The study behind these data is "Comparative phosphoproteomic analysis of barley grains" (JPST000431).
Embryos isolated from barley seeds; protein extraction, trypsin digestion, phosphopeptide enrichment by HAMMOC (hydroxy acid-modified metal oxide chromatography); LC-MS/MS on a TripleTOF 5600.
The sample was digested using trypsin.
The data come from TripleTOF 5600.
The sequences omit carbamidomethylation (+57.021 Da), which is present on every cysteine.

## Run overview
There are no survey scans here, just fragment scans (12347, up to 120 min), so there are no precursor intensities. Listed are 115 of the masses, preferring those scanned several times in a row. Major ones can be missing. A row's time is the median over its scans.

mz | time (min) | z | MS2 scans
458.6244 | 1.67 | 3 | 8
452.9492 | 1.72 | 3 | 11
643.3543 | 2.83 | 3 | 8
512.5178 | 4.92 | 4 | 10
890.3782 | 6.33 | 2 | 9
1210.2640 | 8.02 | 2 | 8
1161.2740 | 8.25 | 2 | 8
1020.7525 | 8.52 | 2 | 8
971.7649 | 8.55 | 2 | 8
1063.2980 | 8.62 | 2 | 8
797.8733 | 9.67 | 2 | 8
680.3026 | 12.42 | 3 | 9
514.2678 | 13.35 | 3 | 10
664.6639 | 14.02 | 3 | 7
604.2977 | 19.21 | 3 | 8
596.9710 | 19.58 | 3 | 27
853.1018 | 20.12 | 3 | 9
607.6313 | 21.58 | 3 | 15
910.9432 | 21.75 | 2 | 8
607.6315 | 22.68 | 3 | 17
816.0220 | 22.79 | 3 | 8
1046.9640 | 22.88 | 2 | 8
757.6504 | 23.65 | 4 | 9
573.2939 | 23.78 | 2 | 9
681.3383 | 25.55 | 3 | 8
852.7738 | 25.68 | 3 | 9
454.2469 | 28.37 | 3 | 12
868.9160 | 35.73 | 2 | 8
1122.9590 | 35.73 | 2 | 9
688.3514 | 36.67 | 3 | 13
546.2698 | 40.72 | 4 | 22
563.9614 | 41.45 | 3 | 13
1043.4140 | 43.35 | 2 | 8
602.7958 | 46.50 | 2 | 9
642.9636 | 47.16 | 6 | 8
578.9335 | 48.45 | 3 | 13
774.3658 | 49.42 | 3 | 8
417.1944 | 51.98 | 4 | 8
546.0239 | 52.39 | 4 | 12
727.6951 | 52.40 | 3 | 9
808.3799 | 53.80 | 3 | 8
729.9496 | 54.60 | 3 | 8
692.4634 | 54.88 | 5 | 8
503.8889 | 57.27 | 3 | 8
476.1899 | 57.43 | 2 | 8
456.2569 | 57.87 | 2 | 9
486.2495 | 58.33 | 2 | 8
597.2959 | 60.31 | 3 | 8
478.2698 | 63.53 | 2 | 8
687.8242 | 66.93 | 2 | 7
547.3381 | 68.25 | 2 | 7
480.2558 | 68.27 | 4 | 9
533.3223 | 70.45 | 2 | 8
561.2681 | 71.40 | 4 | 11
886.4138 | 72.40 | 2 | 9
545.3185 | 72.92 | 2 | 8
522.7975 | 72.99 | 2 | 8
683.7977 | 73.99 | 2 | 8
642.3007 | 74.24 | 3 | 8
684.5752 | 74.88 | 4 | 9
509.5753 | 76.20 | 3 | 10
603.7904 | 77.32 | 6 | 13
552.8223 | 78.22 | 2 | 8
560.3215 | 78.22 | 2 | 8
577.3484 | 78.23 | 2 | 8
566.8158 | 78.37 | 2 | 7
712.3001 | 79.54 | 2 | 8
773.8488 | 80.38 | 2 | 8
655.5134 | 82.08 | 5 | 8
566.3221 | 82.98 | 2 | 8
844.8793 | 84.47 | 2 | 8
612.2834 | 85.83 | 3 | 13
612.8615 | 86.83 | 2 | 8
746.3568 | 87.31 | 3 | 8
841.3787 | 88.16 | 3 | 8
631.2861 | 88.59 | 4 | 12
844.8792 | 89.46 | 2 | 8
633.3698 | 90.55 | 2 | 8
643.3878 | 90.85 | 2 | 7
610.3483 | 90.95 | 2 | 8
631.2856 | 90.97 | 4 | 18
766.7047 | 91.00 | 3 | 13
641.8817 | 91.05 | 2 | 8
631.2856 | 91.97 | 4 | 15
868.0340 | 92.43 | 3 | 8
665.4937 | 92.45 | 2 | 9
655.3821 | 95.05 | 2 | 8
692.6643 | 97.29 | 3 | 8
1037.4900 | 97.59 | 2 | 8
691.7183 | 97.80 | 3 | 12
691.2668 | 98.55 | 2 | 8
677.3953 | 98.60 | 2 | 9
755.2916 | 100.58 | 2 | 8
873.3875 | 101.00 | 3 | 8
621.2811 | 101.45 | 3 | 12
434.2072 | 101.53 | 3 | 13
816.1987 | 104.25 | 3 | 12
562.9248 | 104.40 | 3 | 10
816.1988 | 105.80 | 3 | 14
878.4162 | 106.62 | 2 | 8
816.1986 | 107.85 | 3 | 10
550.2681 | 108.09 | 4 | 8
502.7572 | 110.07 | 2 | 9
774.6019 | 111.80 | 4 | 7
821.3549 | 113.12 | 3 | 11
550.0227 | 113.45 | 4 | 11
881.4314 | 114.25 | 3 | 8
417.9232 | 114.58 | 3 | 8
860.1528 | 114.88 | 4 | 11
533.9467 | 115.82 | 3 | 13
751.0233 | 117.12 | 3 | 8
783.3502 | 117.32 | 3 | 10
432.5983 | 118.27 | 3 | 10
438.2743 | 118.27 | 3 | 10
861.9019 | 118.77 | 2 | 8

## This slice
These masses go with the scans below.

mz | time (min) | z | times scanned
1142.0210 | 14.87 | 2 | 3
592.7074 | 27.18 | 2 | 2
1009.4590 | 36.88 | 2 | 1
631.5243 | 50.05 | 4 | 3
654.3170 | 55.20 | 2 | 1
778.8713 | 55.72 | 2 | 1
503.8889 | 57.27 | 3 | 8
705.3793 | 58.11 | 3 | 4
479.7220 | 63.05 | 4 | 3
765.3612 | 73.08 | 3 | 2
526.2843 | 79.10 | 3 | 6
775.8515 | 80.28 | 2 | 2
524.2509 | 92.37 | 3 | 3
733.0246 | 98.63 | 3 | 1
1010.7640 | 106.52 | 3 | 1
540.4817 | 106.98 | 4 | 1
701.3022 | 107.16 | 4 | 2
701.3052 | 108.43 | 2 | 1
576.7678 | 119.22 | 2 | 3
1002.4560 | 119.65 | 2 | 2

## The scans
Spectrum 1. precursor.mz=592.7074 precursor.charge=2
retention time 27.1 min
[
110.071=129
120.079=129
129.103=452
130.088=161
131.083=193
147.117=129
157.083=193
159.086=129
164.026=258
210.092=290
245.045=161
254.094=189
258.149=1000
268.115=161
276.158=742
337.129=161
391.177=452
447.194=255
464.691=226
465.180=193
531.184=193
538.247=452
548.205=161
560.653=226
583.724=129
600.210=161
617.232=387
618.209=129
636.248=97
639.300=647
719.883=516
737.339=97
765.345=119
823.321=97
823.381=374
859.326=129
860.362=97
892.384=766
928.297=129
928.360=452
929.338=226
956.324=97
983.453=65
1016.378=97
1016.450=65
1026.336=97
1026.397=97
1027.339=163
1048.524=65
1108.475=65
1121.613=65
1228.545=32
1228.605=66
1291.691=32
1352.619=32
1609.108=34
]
Assignments:
ion	m/z
y2 +EK	276.158
b2 +KE	258.149
y1-H2O	129.103
y1-NH3	130.088
ID: KET(ph)ESSS(ph)EK (20%); or KET(ph)ES(ph)SSEK (20%); or KETES(ph)SS(ph)EK (15%); or KET(ph)ESS(ph)SEK (10%); or something else (35%)

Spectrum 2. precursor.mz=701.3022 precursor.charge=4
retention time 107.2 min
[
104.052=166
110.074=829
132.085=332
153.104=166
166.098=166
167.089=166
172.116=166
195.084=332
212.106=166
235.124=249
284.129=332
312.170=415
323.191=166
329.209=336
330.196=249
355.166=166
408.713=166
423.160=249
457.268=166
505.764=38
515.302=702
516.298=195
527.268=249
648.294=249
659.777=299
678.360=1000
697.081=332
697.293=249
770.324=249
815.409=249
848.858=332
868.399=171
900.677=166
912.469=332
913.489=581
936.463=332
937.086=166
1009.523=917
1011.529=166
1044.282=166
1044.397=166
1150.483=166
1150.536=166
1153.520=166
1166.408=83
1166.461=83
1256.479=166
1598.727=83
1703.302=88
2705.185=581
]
Assignments:
ion	m/z
y5	515.302
y6 +Y	678.360
y7 +H	815.409
y8 +P	912.469
y9 +P	1009.523
b9	1044.397
y3-NH3	312.170
imm M	104.052
imm H	110.074
ID: NCDQSRPADHTAMQT(ph)PPHYSVPGR (65%); or NCDQS(ph)RPADHTAMQTPPHYSVPGR (10%); or NCDQSRPADHT(ph)AMQTPPHYSVPGR (10%)

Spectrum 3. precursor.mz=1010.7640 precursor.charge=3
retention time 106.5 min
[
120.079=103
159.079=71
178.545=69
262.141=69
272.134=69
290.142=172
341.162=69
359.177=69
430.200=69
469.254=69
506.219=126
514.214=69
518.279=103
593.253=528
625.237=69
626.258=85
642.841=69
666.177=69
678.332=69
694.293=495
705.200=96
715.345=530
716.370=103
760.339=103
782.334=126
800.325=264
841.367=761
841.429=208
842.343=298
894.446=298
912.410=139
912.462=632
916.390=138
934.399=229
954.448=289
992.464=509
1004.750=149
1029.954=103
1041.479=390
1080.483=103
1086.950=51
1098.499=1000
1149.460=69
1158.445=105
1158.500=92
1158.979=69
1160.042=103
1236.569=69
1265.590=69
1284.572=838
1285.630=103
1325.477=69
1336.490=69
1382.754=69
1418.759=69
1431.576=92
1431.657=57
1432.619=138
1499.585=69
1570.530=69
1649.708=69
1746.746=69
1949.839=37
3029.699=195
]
Assignments:
ion	m/z
y2 +DR	290.142
y4 +SE	506.219
y5 +S	593.253
y6 +T	694.293
y7 +F	841.367
y8 +I	954.448
y9 +S	1041.479
y10 +G	1098.499
y11 +W	1284.572
y12 +F	1431.657
b2 +SA	159.079
b5 +AEA	430.200
b7 +ER	715.345
b16	1432.619
b17++ +S(ph)	800.325
y2-H2O	272.134
y10-H2O	1080.483
y22-H2O++	1149.460
b22-NH3++	1086.950
p-H2O+++	1004.750
imm F	120.079
ID: SAAEAERPGSSGSGSTS(ph)FWGSIFTSSEDR (30%); or SAAEAERPGS(ph)SGSGSTSFWGSIFTSSEDR (20%); or SAAEAERPGSS(ph)GSGSTSFWGSIFTSSEDR (15%); or SAAEAERPGSSGS(ph)GSTSFWGSIFTSSEDR (15%); or something else (20%)

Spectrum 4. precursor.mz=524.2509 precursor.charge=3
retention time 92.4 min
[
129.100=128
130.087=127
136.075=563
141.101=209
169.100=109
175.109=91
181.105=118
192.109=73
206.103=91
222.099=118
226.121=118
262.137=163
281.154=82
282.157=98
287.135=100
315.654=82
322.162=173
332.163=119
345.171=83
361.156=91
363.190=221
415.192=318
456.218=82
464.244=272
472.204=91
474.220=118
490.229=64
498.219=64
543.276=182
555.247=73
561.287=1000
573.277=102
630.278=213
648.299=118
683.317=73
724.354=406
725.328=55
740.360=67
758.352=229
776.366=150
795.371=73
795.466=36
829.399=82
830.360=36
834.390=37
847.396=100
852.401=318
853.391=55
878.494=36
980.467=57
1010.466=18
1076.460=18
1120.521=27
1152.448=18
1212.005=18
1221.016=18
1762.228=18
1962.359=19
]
Assignments:
ion	m/z
y2 +DK	262.137
y3 +T	363.190
y4 +T	464.244
y5 +P	561.287
y6 +Y	724.354
y8 +GA	852.401
y10 +GA	980.467
b2 +PA	169.100
b3 +Y	332.163
b5 +TG	490.229
b7 +TG	648.299
b9 +AG	776.366
b10 +A	847.396
b11 +Y	1010.466
y1-NH3	130.087
y3-H2O	345.171
y5-H2O	543.276
y8-H2O	834.390
y12-H2O	1120.521
b4-H2O	415.192
b6-H2O	573.277
b7-H2O	630.278
b9-H2O	758.352
b10-H2O	829.399
a2	141.101
int GTGA	287.135
imm Y	136.075
ID: PAYTGTGAGAYPTTDK (99%)

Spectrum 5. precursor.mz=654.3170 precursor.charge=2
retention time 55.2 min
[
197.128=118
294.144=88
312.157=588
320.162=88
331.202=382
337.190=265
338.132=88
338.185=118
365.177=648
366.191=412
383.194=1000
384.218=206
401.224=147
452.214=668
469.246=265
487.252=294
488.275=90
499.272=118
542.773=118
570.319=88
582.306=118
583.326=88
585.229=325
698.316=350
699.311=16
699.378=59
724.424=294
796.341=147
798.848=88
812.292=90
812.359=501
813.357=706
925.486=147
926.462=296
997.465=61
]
Assignments:
ion	m/z
y3 +PSK	331.202
y5 +SS(ph)	585.229
y6 +I	698.316
y7 +N	812.359
b3 +(pyro)-QIS	312.157
b4 +A	383.194
y5-H3PO4	487.252
b3-H2O	294.144
a2	197.128
ID: (pyro)-QISALNISS(ph)PSK (85%); or (pyro)-QISALNIS(ph)SPSK (15%)

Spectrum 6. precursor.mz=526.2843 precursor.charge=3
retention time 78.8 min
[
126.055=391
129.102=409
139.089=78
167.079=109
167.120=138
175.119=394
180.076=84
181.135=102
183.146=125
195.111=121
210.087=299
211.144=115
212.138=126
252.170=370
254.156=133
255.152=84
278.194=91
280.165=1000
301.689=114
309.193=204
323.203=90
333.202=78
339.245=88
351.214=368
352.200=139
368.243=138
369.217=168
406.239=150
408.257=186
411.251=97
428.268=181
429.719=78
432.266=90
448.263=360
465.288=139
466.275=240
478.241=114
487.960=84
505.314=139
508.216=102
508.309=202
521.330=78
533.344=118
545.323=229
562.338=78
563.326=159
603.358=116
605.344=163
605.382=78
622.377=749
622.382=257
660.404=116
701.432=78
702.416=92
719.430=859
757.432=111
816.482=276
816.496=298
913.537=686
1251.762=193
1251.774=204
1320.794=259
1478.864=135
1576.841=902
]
Assignments:
ion	m/z
y1 +R	175.119
y3 +PR	428.268
y5 +PP	622.377
y6 +P	719.430
y7 +P	816.482
y8 +P	913.537
y11 +PLK	1251.774
b9++	478.241
y3-NH3	411.251
y5-NH3	605.344
y12-H3PO4	1320.794
p	1576.841
int PPR	351.214
int PPPR	448.263
int PLKPP	533.344
int PPPPR	545.323
ID: ASS(ph)PLKPPPPPPRR (70%); or AS(ph)SPLKPPPPPPRR (25%)

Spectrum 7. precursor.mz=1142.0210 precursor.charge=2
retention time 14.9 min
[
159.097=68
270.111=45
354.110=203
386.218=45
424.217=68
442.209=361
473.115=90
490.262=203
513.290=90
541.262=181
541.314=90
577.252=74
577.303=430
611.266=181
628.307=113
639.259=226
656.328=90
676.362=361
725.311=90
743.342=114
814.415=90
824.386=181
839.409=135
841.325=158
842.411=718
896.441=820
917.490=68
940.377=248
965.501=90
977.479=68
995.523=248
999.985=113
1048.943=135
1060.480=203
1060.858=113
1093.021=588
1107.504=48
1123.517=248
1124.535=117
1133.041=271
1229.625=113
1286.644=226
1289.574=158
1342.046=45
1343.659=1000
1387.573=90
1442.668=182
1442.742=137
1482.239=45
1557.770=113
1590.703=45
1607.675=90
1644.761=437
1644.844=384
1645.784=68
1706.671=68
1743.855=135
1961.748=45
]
Assignments:
ion	m/z
y5	490.262
y6 +S	577.303
y7 +V	676.362
y9 +GY	896.441
y10 +V	995.523
y12 +SF	1229.625
y13 +G	1286.644
y14 +G	1343.659
y15 +V	1442.742
y16 +D	1557.770
y17 +S	1644.761
y18 +V	1743.855
b3 +SVS(ph)	354.110
b5 +WV	639.259
b7 +SD	841.325
b8 +V	940.377
b13	1387.573
b15 +GY	1607.675
y20-H3PO4++	999.985
b4-H3PO4	442.209
b6-H3PO4	628.307
b7-H3PO4	743.342
b8-H3PO4	842.411
p-H3PO4++	1093.021
ID: SVS(ph)WVSDVGGSFVGYVSGGQTK (60%); or S(ph)VSWVSDVGGSFVGYVSGGQTK (40%)

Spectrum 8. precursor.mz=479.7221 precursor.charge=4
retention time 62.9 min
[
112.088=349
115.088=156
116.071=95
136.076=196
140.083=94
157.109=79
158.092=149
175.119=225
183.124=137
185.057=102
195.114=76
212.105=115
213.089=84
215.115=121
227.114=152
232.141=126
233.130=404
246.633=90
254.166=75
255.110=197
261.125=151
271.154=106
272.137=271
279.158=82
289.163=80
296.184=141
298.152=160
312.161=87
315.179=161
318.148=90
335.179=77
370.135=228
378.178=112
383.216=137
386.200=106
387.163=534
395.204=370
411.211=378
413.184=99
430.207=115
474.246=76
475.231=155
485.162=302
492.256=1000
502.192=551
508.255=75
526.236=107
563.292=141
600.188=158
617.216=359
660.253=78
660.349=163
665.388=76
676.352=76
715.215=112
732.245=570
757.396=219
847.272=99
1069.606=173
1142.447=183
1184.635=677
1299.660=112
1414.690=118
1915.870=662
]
Assignments:
ion	m/z
y1 +R	175.119
y2 +G	232.141
y3 +Y	395.204
y4 +P	492.256
y4++	246.633
y5 +A	563.292
y6 +P	660.349
y7 +P	757.396
y9 +RR	1069.606
y10 +D	1184.635
y11 +D	1299.660
y12 +D	1414.690
b2 +RD	272.137
b3 +D	387.163
b4 +D	502.192
b5 +D	617.216
b6 +D	732.245
b7 +D	847.272
y1-H2O	157.109
y1-NH3	158.092
y2-NH3	215.115
y3-NH3	378.178
y4-H2O	474.246
y4-NH3	475.231
b2-NH3	255.110
b3-NH3	370.135
b4-NH3	485.162
b5-NH3	600.188
b6-NH3	715.215
b9-NH3	1142.447
p	1915.870
int PP	195.114
int PY-CO	233.130
int PY	261.125
int PYG	318.148
imm R-NH3	112.088
imm Y	136.076
ID: RDDDDDDRRPPAPYGR (99%)

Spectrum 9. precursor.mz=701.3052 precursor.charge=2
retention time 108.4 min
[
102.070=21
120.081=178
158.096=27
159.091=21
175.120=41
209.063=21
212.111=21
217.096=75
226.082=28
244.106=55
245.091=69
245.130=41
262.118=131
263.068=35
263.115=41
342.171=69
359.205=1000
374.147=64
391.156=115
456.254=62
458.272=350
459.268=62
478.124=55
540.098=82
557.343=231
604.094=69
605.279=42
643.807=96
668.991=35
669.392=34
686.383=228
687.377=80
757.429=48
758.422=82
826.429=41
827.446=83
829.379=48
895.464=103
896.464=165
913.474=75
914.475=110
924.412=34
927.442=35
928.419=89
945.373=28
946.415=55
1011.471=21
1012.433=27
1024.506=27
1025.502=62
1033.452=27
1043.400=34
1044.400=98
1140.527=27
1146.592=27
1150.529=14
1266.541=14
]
Assignments:
ion	m/z
y1 +R	175.120
y3 +PS	359.205
y4 +V	458.272
y5 +V	557.343
y6 +E	686.383
y7 +A	757.429
y8 +S(ph)	924.412
y9 +S	1011.471
b2 +FN	262.118
b3 +E	391.156
b9	1043.400
y3-NH3	342.171
y8-H3PO4	826.429
y9-H3PO4	913.474
b2-H2O	244.106
b2-NH3	245.091
imm F	120.081
ID: FNESS(ph)AEVVPSR (90%); or FNES(ph)SAEVVPSR (5%)

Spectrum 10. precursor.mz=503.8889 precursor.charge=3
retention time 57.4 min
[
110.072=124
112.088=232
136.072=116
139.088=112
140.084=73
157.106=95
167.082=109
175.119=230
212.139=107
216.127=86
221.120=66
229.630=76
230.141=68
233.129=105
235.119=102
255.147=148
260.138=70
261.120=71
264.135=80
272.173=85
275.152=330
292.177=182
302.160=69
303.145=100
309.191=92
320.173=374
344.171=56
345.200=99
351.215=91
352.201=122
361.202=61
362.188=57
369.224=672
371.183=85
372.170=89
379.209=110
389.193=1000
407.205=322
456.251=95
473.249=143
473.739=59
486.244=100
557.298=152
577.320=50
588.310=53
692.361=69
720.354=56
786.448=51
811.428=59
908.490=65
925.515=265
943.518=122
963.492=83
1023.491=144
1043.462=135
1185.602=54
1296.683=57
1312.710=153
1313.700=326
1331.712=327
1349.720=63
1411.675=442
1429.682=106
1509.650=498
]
Assignments:
ion	m/z
y1 +R	175.119
y2 +P	272.173
y3 +P	369.224
y8	1023.491
b2 +RY	320.173
y2-NH3	255.147
y3-H2O	351.215
y3-NH3	352.201
y8-H3PO4	925.515
b2-H2O	302.160
b2-NH3	303.145
b3-H3PO4	389.193
b4-H3PO4	486.244
b6-H3PO4	720.354
b8-H3PO4	1043.462
a2	292.177
p	1509.650
imm H	110.072
imm R-NH3	112.088
ID: RYS(ph)PPHRS(ph)PPR (99%)

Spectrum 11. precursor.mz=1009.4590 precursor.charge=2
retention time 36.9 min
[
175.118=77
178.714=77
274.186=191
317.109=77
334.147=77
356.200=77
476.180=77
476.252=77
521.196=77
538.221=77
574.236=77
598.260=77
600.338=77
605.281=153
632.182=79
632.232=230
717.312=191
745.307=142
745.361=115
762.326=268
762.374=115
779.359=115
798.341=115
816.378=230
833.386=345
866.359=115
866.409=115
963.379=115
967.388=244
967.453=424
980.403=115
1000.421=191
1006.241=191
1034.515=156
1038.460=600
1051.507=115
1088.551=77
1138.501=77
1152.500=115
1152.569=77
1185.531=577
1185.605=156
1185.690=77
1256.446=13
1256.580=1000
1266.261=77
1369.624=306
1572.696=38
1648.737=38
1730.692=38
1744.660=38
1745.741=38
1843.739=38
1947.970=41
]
Assignments:
ion	m/z
y1 +R	175.118
y2 +V	274.186
y4 +SD	476.252
y5 +E	605.281
y7 +SS	779.359
y10 +ATS	1038.460
y11 +F	1185.531
y12 +A	1256.580
b5	521.196
b8 +QIA	833.386
y7-NH3	762.326
b6-NH3	632.232
b7-NH3	745.307
int SDN	317.109
ID: GFSDNQIAFATSSSESDVR (99%)

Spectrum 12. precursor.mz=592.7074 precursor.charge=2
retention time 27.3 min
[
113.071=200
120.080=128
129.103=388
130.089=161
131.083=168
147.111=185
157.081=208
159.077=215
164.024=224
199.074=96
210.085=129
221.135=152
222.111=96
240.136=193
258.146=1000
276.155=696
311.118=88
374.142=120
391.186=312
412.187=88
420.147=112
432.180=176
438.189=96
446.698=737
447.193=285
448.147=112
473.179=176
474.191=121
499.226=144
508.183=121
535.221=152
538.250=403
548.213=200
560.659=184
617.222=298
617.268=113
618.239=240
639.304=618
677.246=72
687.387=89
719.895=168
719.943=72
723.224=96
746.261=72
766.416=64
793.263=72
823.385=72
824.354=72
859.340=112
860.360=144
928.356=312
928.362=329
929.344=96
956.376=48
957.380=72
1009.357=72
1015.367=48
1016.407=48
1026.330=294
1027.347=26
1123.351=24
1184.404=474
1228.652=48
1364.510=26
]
Assignments:
ion	m/z
y1 +K	147.111
y2 +E	276.155
y5 +SSS(ph)	617.222
y6 +E	746.261
b2 +KE	258.146
y1-H2O	129.103
b2-H2O	240.136
ID: KET(ph)ESSS(ph)EK (55%); or KET(ph)ES(ph)SSEK (20%); or KET(ph)ESS(ph)SEK (15%)

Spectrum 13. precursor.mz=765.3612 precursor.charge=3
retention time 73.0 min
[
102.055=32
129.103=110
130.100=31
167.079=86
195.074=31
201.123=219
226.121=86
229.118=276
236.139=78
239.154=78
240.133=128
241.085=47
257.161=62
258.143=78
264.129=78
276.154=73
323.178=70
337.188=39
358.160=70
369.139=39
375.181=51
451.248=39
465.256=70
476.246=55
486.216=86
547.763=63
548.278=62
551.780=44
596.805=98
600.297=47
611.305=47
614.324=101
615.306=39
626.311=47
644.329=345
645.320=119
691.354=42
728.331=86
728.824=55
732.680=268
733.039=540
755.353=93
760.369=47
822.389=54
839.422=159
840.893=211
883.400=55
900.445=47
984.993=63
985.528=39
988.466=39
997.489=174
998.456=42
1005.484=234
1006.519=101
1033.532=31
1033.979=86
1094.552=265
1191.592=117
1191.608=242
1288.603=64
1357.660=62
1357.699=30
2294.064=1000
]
Assignments:
ion	m/z
y2 +EK	276.154
y6	644.329
y8 +QQ	900.445
y9 +P	997.489
y10 +P	1094.552
y11 +P	1191.608
y13++ +PS(ph)	728.331
y15++ +PQ	840.893
b2 +VE	229.118
b3 +E	358.160
b4 +Q	486.216
b5 +K	614.324
b7 +PQ	839.422
y1-H2O	129.103
y2-H2O	258.143
y6-H2O	626.311
y7-NH3	755.353
y8-NH3	883.400
y13-H3PO4	1357.660
b7-NH3	822.389
b9-H3PO4	1005.484
b10-H3PO4++	551.780
b11-H3PO4++	600.297
a2	201.123
p	2294.064
int PQ	226.121
int PAA	240.133
int QK	257.161
imm E	102.055
ID: VEEQKPQPS(ph)PPPQQPAAEEK (99%)

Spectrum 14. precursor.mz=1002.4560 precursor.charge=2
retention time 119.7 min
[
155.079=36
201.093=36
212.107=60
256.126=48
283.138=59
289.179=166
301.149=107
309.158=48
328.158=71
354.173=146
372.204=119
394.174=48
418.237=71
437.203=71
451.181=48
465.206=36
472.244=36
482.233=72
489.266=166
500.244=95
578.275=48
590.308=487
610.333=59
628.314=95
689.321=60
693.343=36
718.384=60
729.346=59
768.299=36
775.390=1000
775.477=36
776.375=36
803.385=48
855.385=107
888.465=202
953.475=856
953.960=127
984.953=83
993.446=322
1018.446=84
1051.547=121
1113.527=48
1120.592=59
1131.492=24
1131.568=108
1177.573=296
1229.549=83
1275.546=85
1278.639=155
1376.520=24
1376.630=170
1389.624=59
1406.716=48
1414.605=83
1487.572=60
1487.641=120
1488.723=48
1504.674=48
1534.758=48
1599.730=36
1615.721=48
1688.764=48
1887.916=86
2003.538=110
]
Assignments:
ion	m/z
y4	418.237
y5 +A	489.266
y6 +T	590.308
y7 +Q	718.384
y8 +G	775.390
y9 +I	888.465
y10 +Y	1051.547
y12 +GS(ph)	1275.546
y13 +T	1376.630
y14 +Q	1504.674
b4	301.149
b6 +AQ	500.244
b7 +Q	628.314
b8 +T	729.346
b14	1414.605
y5-NH3	472.244
y12-H3PO4	1177.573
y13-H3PO4	1278.639
y14-H3PO4	1406.716
y14-NH3	1487.641
y15-H3PO4	1534.758
y15-NH3	1615.721
y16-H3PO4++	803.385
b4-H2O	283.138
b5-H2O	354.173
b6-H2O	482.233
b10-H3PO4	855.385
b11-H3PO4	1018.446
b16-H3PO4	1488.723
b18-H3PO4	1688.764
p-H3PO4++	953.475
p-H2O++	993.446
int AQQ	328.158
ID: AAGTAQQTGS(ph)YIGQTAEAAK (99%)

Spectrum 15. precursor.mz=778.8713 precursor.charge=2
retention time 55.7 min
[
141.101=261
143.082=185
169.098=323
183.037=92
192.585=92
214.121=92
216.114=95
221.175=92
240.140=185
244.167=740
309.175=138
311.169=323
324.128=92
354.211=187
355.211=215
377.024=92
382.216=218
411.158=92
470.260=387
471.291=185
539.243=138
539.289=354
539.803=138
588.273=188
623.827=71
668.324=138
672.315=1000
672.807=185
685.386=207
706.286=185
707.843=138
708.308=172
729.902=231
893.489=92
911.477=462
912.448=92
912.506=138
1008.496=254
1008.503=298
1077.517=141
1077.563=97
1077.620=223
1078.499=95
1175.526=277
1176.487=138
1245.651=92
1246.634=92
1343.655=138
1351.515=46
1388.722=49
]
Assignments:
ion	m/z
y2 +PK	244.167
y4 +PE	470.260
y6 +SK	685.386
y8 +PE	911.477
y9 +S(ph)	1078.499
y10 +P	1175.526
y10++	588.273
y12++ +PA	672.315
y13++ +A	707.843
b2 +AA	143.082
b3 +A	214.121
b4 +P	311.169
b5 +A	382.216
y8-H2O	893.489
y10-H3PO4	1077.563
y10-H3PO4++	539.289
y12-H3PO4	1245.651
int AP-CO	141.101
int AP	169.098
int PESKPE	668.324
int PS(ph)PESK	706.286
ID: AAAPAPS(ph)PESKPEPK (99%)

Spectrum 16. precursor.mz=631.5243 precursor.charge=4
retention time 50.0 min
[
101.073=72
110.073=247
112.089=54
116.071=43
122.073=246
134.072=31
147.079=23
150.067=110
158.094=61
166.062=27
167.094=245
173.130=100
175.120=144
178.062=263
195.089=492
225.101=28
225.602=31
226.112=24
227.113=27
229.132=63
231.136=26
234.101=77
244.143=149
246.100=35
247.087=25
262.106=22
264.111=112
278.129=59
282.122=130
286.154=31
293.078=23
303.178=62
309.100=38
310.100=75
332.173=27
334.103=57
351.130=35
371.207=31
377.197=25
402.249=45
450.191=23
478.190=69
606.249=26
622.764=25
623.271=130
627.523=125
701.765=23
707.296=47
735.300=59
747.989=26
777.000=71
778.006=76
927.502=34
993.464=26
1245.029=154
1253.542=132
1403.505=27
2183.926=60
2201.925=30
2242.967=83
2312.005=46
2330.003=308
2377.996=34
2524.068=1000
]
Assignments: no ion series assigned
ID: none found

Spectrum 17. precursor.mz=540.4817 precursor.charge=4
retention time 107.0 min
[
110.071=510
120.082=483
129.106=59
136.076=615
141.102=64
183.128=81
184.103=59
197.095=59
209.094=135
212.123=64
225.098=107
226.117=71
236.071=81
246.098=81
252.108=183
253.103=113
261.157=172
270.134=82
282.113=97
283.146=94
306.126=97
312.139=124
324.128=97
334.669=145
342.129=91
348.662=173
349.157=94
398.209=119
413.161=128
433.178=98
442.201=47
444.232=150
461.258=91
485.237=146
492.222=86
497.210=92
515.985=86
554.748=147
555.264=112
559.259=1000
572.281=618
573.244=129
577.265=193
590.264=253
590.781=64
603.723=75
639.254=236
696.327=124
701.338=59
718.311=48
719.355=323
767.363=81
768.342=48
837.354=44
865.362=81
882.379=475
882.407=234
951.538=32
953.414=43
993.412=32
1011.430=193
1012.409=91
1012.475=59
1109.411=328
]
Assignments:
ion	m/z
y2 +NK	261.157
y3 +H	398.209
y4 +S	485.237
y5 +S	572.281
y6 +F	719.355
y7 +Y	882.407
y10++ +EPA	590.264
b7++	433.178
b9 +DE	1109.411
b10++ +P	603.723
b11++ +A	639.254
y6-H2O	701.338
b4-H3PO4	444.232
b5-H3PO4	559.259
b6-H3PO4	696.327
b6-H3PO4++	348.662
b7-H3PO4	767.363
b8-H3PO4	882.379
b9-H3PO4	1011.430
b10-H3PO4++	554.748
p-H3PO4++++	515.985
int SH	225.098
int HN	252.108
int DEP	342.129
imm H	110.071
imm F	120.082
imm Y	136.076
ID: RAFS(ph)DHADEPAYFSSHNK (99%)

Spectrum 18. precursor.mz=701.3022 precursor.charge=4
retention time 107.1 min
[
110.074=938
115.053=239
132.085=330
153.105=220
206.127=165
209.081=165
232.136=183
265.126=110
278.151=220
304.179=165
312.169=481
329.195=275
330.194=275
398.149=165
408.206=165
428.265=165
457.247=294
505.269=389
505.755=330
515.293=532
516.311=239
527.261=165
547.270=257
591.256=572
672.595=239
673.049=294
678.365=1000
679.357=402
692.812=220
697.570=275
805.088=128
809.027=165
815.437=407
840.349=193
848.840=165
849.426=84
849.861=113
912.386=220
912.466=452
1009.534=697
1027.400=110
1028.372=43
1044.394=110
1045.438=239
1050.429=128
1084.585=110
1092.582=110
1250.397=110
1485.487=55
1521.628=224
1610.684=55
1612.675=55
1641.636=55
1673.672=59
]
Assignments:
ion	m/z
y3 +PGR	329.195
y4 +V	428.265
y5 +S	515.293
y6 +Y	678.365
y7 +H	815.437
y7++	408.206
y8 +P	912.466
y9 +P	1009.534
y9++	505.269
b10++	591.256
b14	1612.675
y3-NH3	312.169
y4-NH3++	206.127
y10-H3PO4	1092.582
b7-H2O	840.349
b8-NH3	912.386
b9-NH3	1027.400
imm H	110.074
ID: NCDQSRPADHTAMQT(ph)PPHYSVPGR (80%); or NCDQSRPADHT(ph)AMQTPPHYSVPGR (5%)

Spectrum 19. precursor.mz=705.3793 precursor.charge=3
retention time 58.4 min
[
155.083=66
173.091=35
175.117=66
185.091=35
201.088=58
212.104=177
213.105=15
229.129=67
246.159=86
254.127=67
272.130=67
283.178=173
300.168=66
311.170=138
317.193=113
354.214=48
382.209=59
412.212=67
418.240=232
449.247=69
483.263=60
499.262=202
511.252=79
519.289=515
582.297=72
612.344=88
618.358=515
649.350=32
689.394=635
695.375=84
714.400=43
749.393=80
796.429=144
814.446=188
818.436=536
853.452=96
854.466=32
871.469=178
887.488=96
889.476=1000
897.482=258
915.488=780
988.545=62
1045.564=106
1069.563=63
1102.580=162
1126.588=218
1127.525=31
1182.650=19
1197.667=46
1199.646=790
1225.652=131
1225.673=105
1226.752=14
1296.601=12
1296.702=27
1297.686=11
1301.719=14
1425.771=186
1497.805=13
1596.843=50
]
Assignments:
ion	m/z
y1 +R	175.117
y2 +A	246.159
y3 +A	317.193
y4 +T	418.240
y5 +T	519.289
y6 +V	618.358
y7 +A	689.394
y8 +E	818.436
y9 +A	889.476
y10 +V	988.545
y11 +G	1045.564
y12 +G	1102.580
y13 +P	1199.646
b4	499.262
b5 +L	612.344
b7 +TT	814.446
b8 +T	915.488
b10 +PG	1069.563
b11 +G	1126.588
b12 +V	1225.652
b13 +A	1296.702
y2-NH3	229.129
y3-NH3	300.168
y9-H2O	871.469
b2-NH3	254.127
b6-H2O	695.375
b7-H2O	796.429
b8-H2O	897.482
b8-H2O++	449.247
int PG	155.083
int TA	173.091
int AE	201.088
int PGG	212.104
int PGGV	311.170
int PGGVA	382.209
int PGGVAE	511.252
ID: NRLDLTTTPGGVAEAVTTAAR (99%)

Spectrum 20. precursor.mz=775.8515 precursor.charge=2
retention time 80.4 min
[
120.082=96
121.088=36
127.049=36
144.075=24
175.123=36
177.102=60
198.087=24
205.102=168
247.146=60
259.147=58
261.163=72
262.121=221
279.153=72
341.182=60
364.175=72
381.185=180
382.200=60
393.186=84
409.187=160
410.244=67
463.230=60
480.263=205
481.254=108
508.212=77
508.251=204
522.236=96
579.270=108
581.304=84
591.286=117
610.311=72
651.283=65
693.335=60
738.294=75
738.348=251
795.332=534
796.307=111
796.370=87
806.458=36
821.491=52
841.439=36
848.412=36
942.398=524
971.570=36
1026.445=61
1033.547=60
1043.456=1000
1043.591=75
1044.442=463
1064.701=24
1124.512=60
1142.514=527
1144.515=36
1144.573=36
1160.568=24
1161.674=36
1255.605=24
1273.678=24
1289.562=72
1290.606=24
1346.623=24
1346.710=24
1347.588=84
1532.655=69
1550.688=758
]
Assignments:
ion	m/z
y3 +SMR	393.186
y4 +E	522.236
y5 +E	651.283
y6 +S	738.294
y7 +G	795.332
y8 +F	942.398
y9 +T	1043.456
y10 +V	1142.514
y11 +F	1289.562
y12 +G	1346.623
b3 +GFG	262.121
b4 +F	409.187
b5 +V	508.251
y10-H2O	1124.512
b6-H2O	591.286
b7-H2O	738.348
a2	177.102
a5	480.263
p	1550.688
int FV	247.146
imm F	120.082
ID: GFGFVTFGSEESMR (95%)

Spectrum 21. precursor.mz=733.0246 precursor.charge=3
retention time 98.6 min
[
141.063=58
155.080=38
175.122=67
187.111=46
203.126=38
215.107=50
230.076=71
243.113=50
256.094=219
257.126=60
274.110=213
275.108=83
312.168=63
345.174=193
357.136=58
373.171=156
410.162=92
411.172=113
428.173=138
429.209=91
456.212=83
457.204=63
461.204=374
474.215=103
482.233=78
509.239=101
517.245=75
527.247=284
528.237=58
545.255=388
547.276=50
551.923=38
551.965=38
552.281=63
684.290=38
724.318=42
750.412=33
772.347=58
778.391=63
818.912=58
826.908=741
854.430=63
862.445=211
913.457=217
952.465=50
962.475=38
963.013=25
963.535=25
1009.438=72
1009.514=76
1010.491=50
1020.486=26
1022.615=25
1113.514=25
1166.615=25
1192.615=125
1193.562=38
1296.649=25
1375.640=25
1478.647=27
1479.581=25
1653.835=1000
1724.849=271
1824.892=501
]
Assignments:
ion	m/z
y1 +R	175.122
y5	461.204
y8 +PVD	772.347
y18++	778.391
y19++ +P	826.908
y21 +TA	1824.892
y22++ +V	962.475
b4	373.171
b5 +T	474.215
b6 +A	545.255
y11-NH3++	528.237
y14-NH3	1296.649
b3-H2O	256.094
b5-H2O	456.212
b6-H2O	527.247
a4	345.174
int PG	155.080
int DGG	230.076
ID: ASDVTAPGGGALAGGSRPVDGGGDR (90%)

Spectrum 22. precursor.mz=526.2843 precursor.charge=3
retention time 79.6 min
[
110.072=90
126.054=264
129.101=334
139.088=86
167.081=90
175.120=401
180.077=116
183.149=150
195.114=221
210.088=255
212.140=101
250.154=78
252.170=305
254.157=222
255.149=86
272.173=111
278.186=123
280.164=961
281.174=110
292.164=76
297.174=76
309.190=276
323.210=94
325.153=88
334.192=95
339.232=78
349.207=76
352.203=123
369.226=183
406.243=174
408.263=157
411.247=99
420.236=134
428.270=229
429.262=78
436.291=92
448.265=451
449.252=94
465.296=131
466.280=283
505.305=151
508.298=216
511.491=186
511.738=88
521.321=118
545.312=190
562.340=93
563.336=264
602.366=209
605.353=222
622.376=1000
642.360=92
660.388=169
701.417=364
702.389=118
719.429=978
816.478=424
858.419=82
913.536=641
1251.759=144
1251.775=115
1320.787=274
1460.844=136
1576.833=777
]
Assignments:
ion	m/z
y1 +R	175.120
y3 +PR	428.270
y5 +PP	622.376
y6 +P	719.429
y7 +P	816.478
y8 +P	913.536
y9++ +K	521.321
y11 +PL	1251.775
b8	858.419
y3-NH3	411.247
y4-NH3	508.298
y5-NH3	605.353
y12-H3PO4	1320.787
b4-H3PO4	325.153
p	1576.833
int PPP	292.164
int KPP	323.210
int PLKP	436.291
int PPPR	448.265
ID: ASS(ph)PLKPPPPPPRR (75%); or AS(ph)SPLKPPPPPPRR (20%)

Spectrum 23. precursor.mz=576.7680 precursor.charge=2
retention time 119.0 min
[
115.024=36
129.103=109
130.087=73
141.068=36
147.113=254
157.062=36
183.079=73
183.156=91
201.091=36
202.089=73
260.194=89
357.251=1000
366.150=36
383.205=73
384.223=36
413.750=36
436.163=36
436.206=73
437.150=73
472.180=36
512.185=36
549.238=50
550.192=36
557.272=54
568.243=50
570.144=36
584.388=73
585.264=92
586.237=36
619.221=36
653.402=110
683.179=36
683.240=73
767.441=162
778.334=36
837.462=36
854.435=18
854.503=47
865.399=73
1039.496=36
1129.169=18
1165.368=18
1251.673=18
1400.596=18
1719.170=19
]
Assignments:
ion	m/z
y1 +K	147.113
y2 +I	260.194
y3 +P	357.251
y6 +GGI	584.388
y10	1039.496
b2 +(ac)-AS	201.091
y1-H2O	129.103
y1-NH3	130.087
y7-H3PO4	653.402
y8-H3PO4	767.441
y8-H3PO4++	384.223
b2-H2O	183.079
ID: (ac)-ASSNS(ph)GGIPIK (98%)

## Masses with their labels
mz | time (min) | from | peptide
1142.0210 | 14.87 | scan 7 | SVS(ph)WVSDVGGSFVGYVSGGQTK (site uncertain)
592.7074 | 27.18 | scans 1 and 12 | KET(ph)ESSS(ph)EK (site uncertain)
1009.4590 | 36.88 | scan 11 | GFSDNQIAFATSSSESDVR
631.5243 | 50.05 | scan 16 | not assigned
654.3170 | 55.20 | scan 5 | (pyro)-QISALNISS(ph)PSK (site uncertain)
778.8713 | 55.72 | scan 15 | AAAPAPS(ph)PESKPEPK
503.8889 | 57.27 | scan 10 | RYS(ph)PPHRS(ph)PPR
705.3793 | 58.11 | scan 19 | NRLDLTTTPGGVAEAVTTAAR
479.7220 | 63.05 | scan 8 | RDDDDDDRRPPAPYGR
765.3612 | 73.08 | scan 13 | VEEQKPQPS(ph)PPPQQPAAEEK
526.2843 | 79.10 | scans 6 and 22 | ASS(ph)PLKPPPPPPRR (site uncertain)
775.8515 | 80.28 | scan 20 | GFGFVTFGSEESMR
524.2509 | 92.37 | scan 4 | PAYTGTGAGAYPTTDK
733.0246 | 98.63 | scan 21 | ASDVTAPGGGALAGGSRPVDGGGDR
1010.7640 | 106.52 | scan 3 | SAAEAERPGSSGSGSTS(ph)FWGSIFTSSEDR (only a guess)
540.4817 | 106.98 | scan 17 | RAFS(ph)DHADEPAYFSSHNK
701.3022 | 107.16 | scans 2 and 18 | NCDQSRPADHTAMQT(ph)PPHYSVPGR (site uncertain)
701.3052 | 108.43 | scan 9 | FNESS(ph)AEVVPSR (site uncertain)
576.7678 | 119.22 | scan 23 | (ac)-ASSNS(ph)GGIPIK
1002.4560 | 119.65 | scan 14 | AAGTAQQTGS(ph)YIGQTAEAAK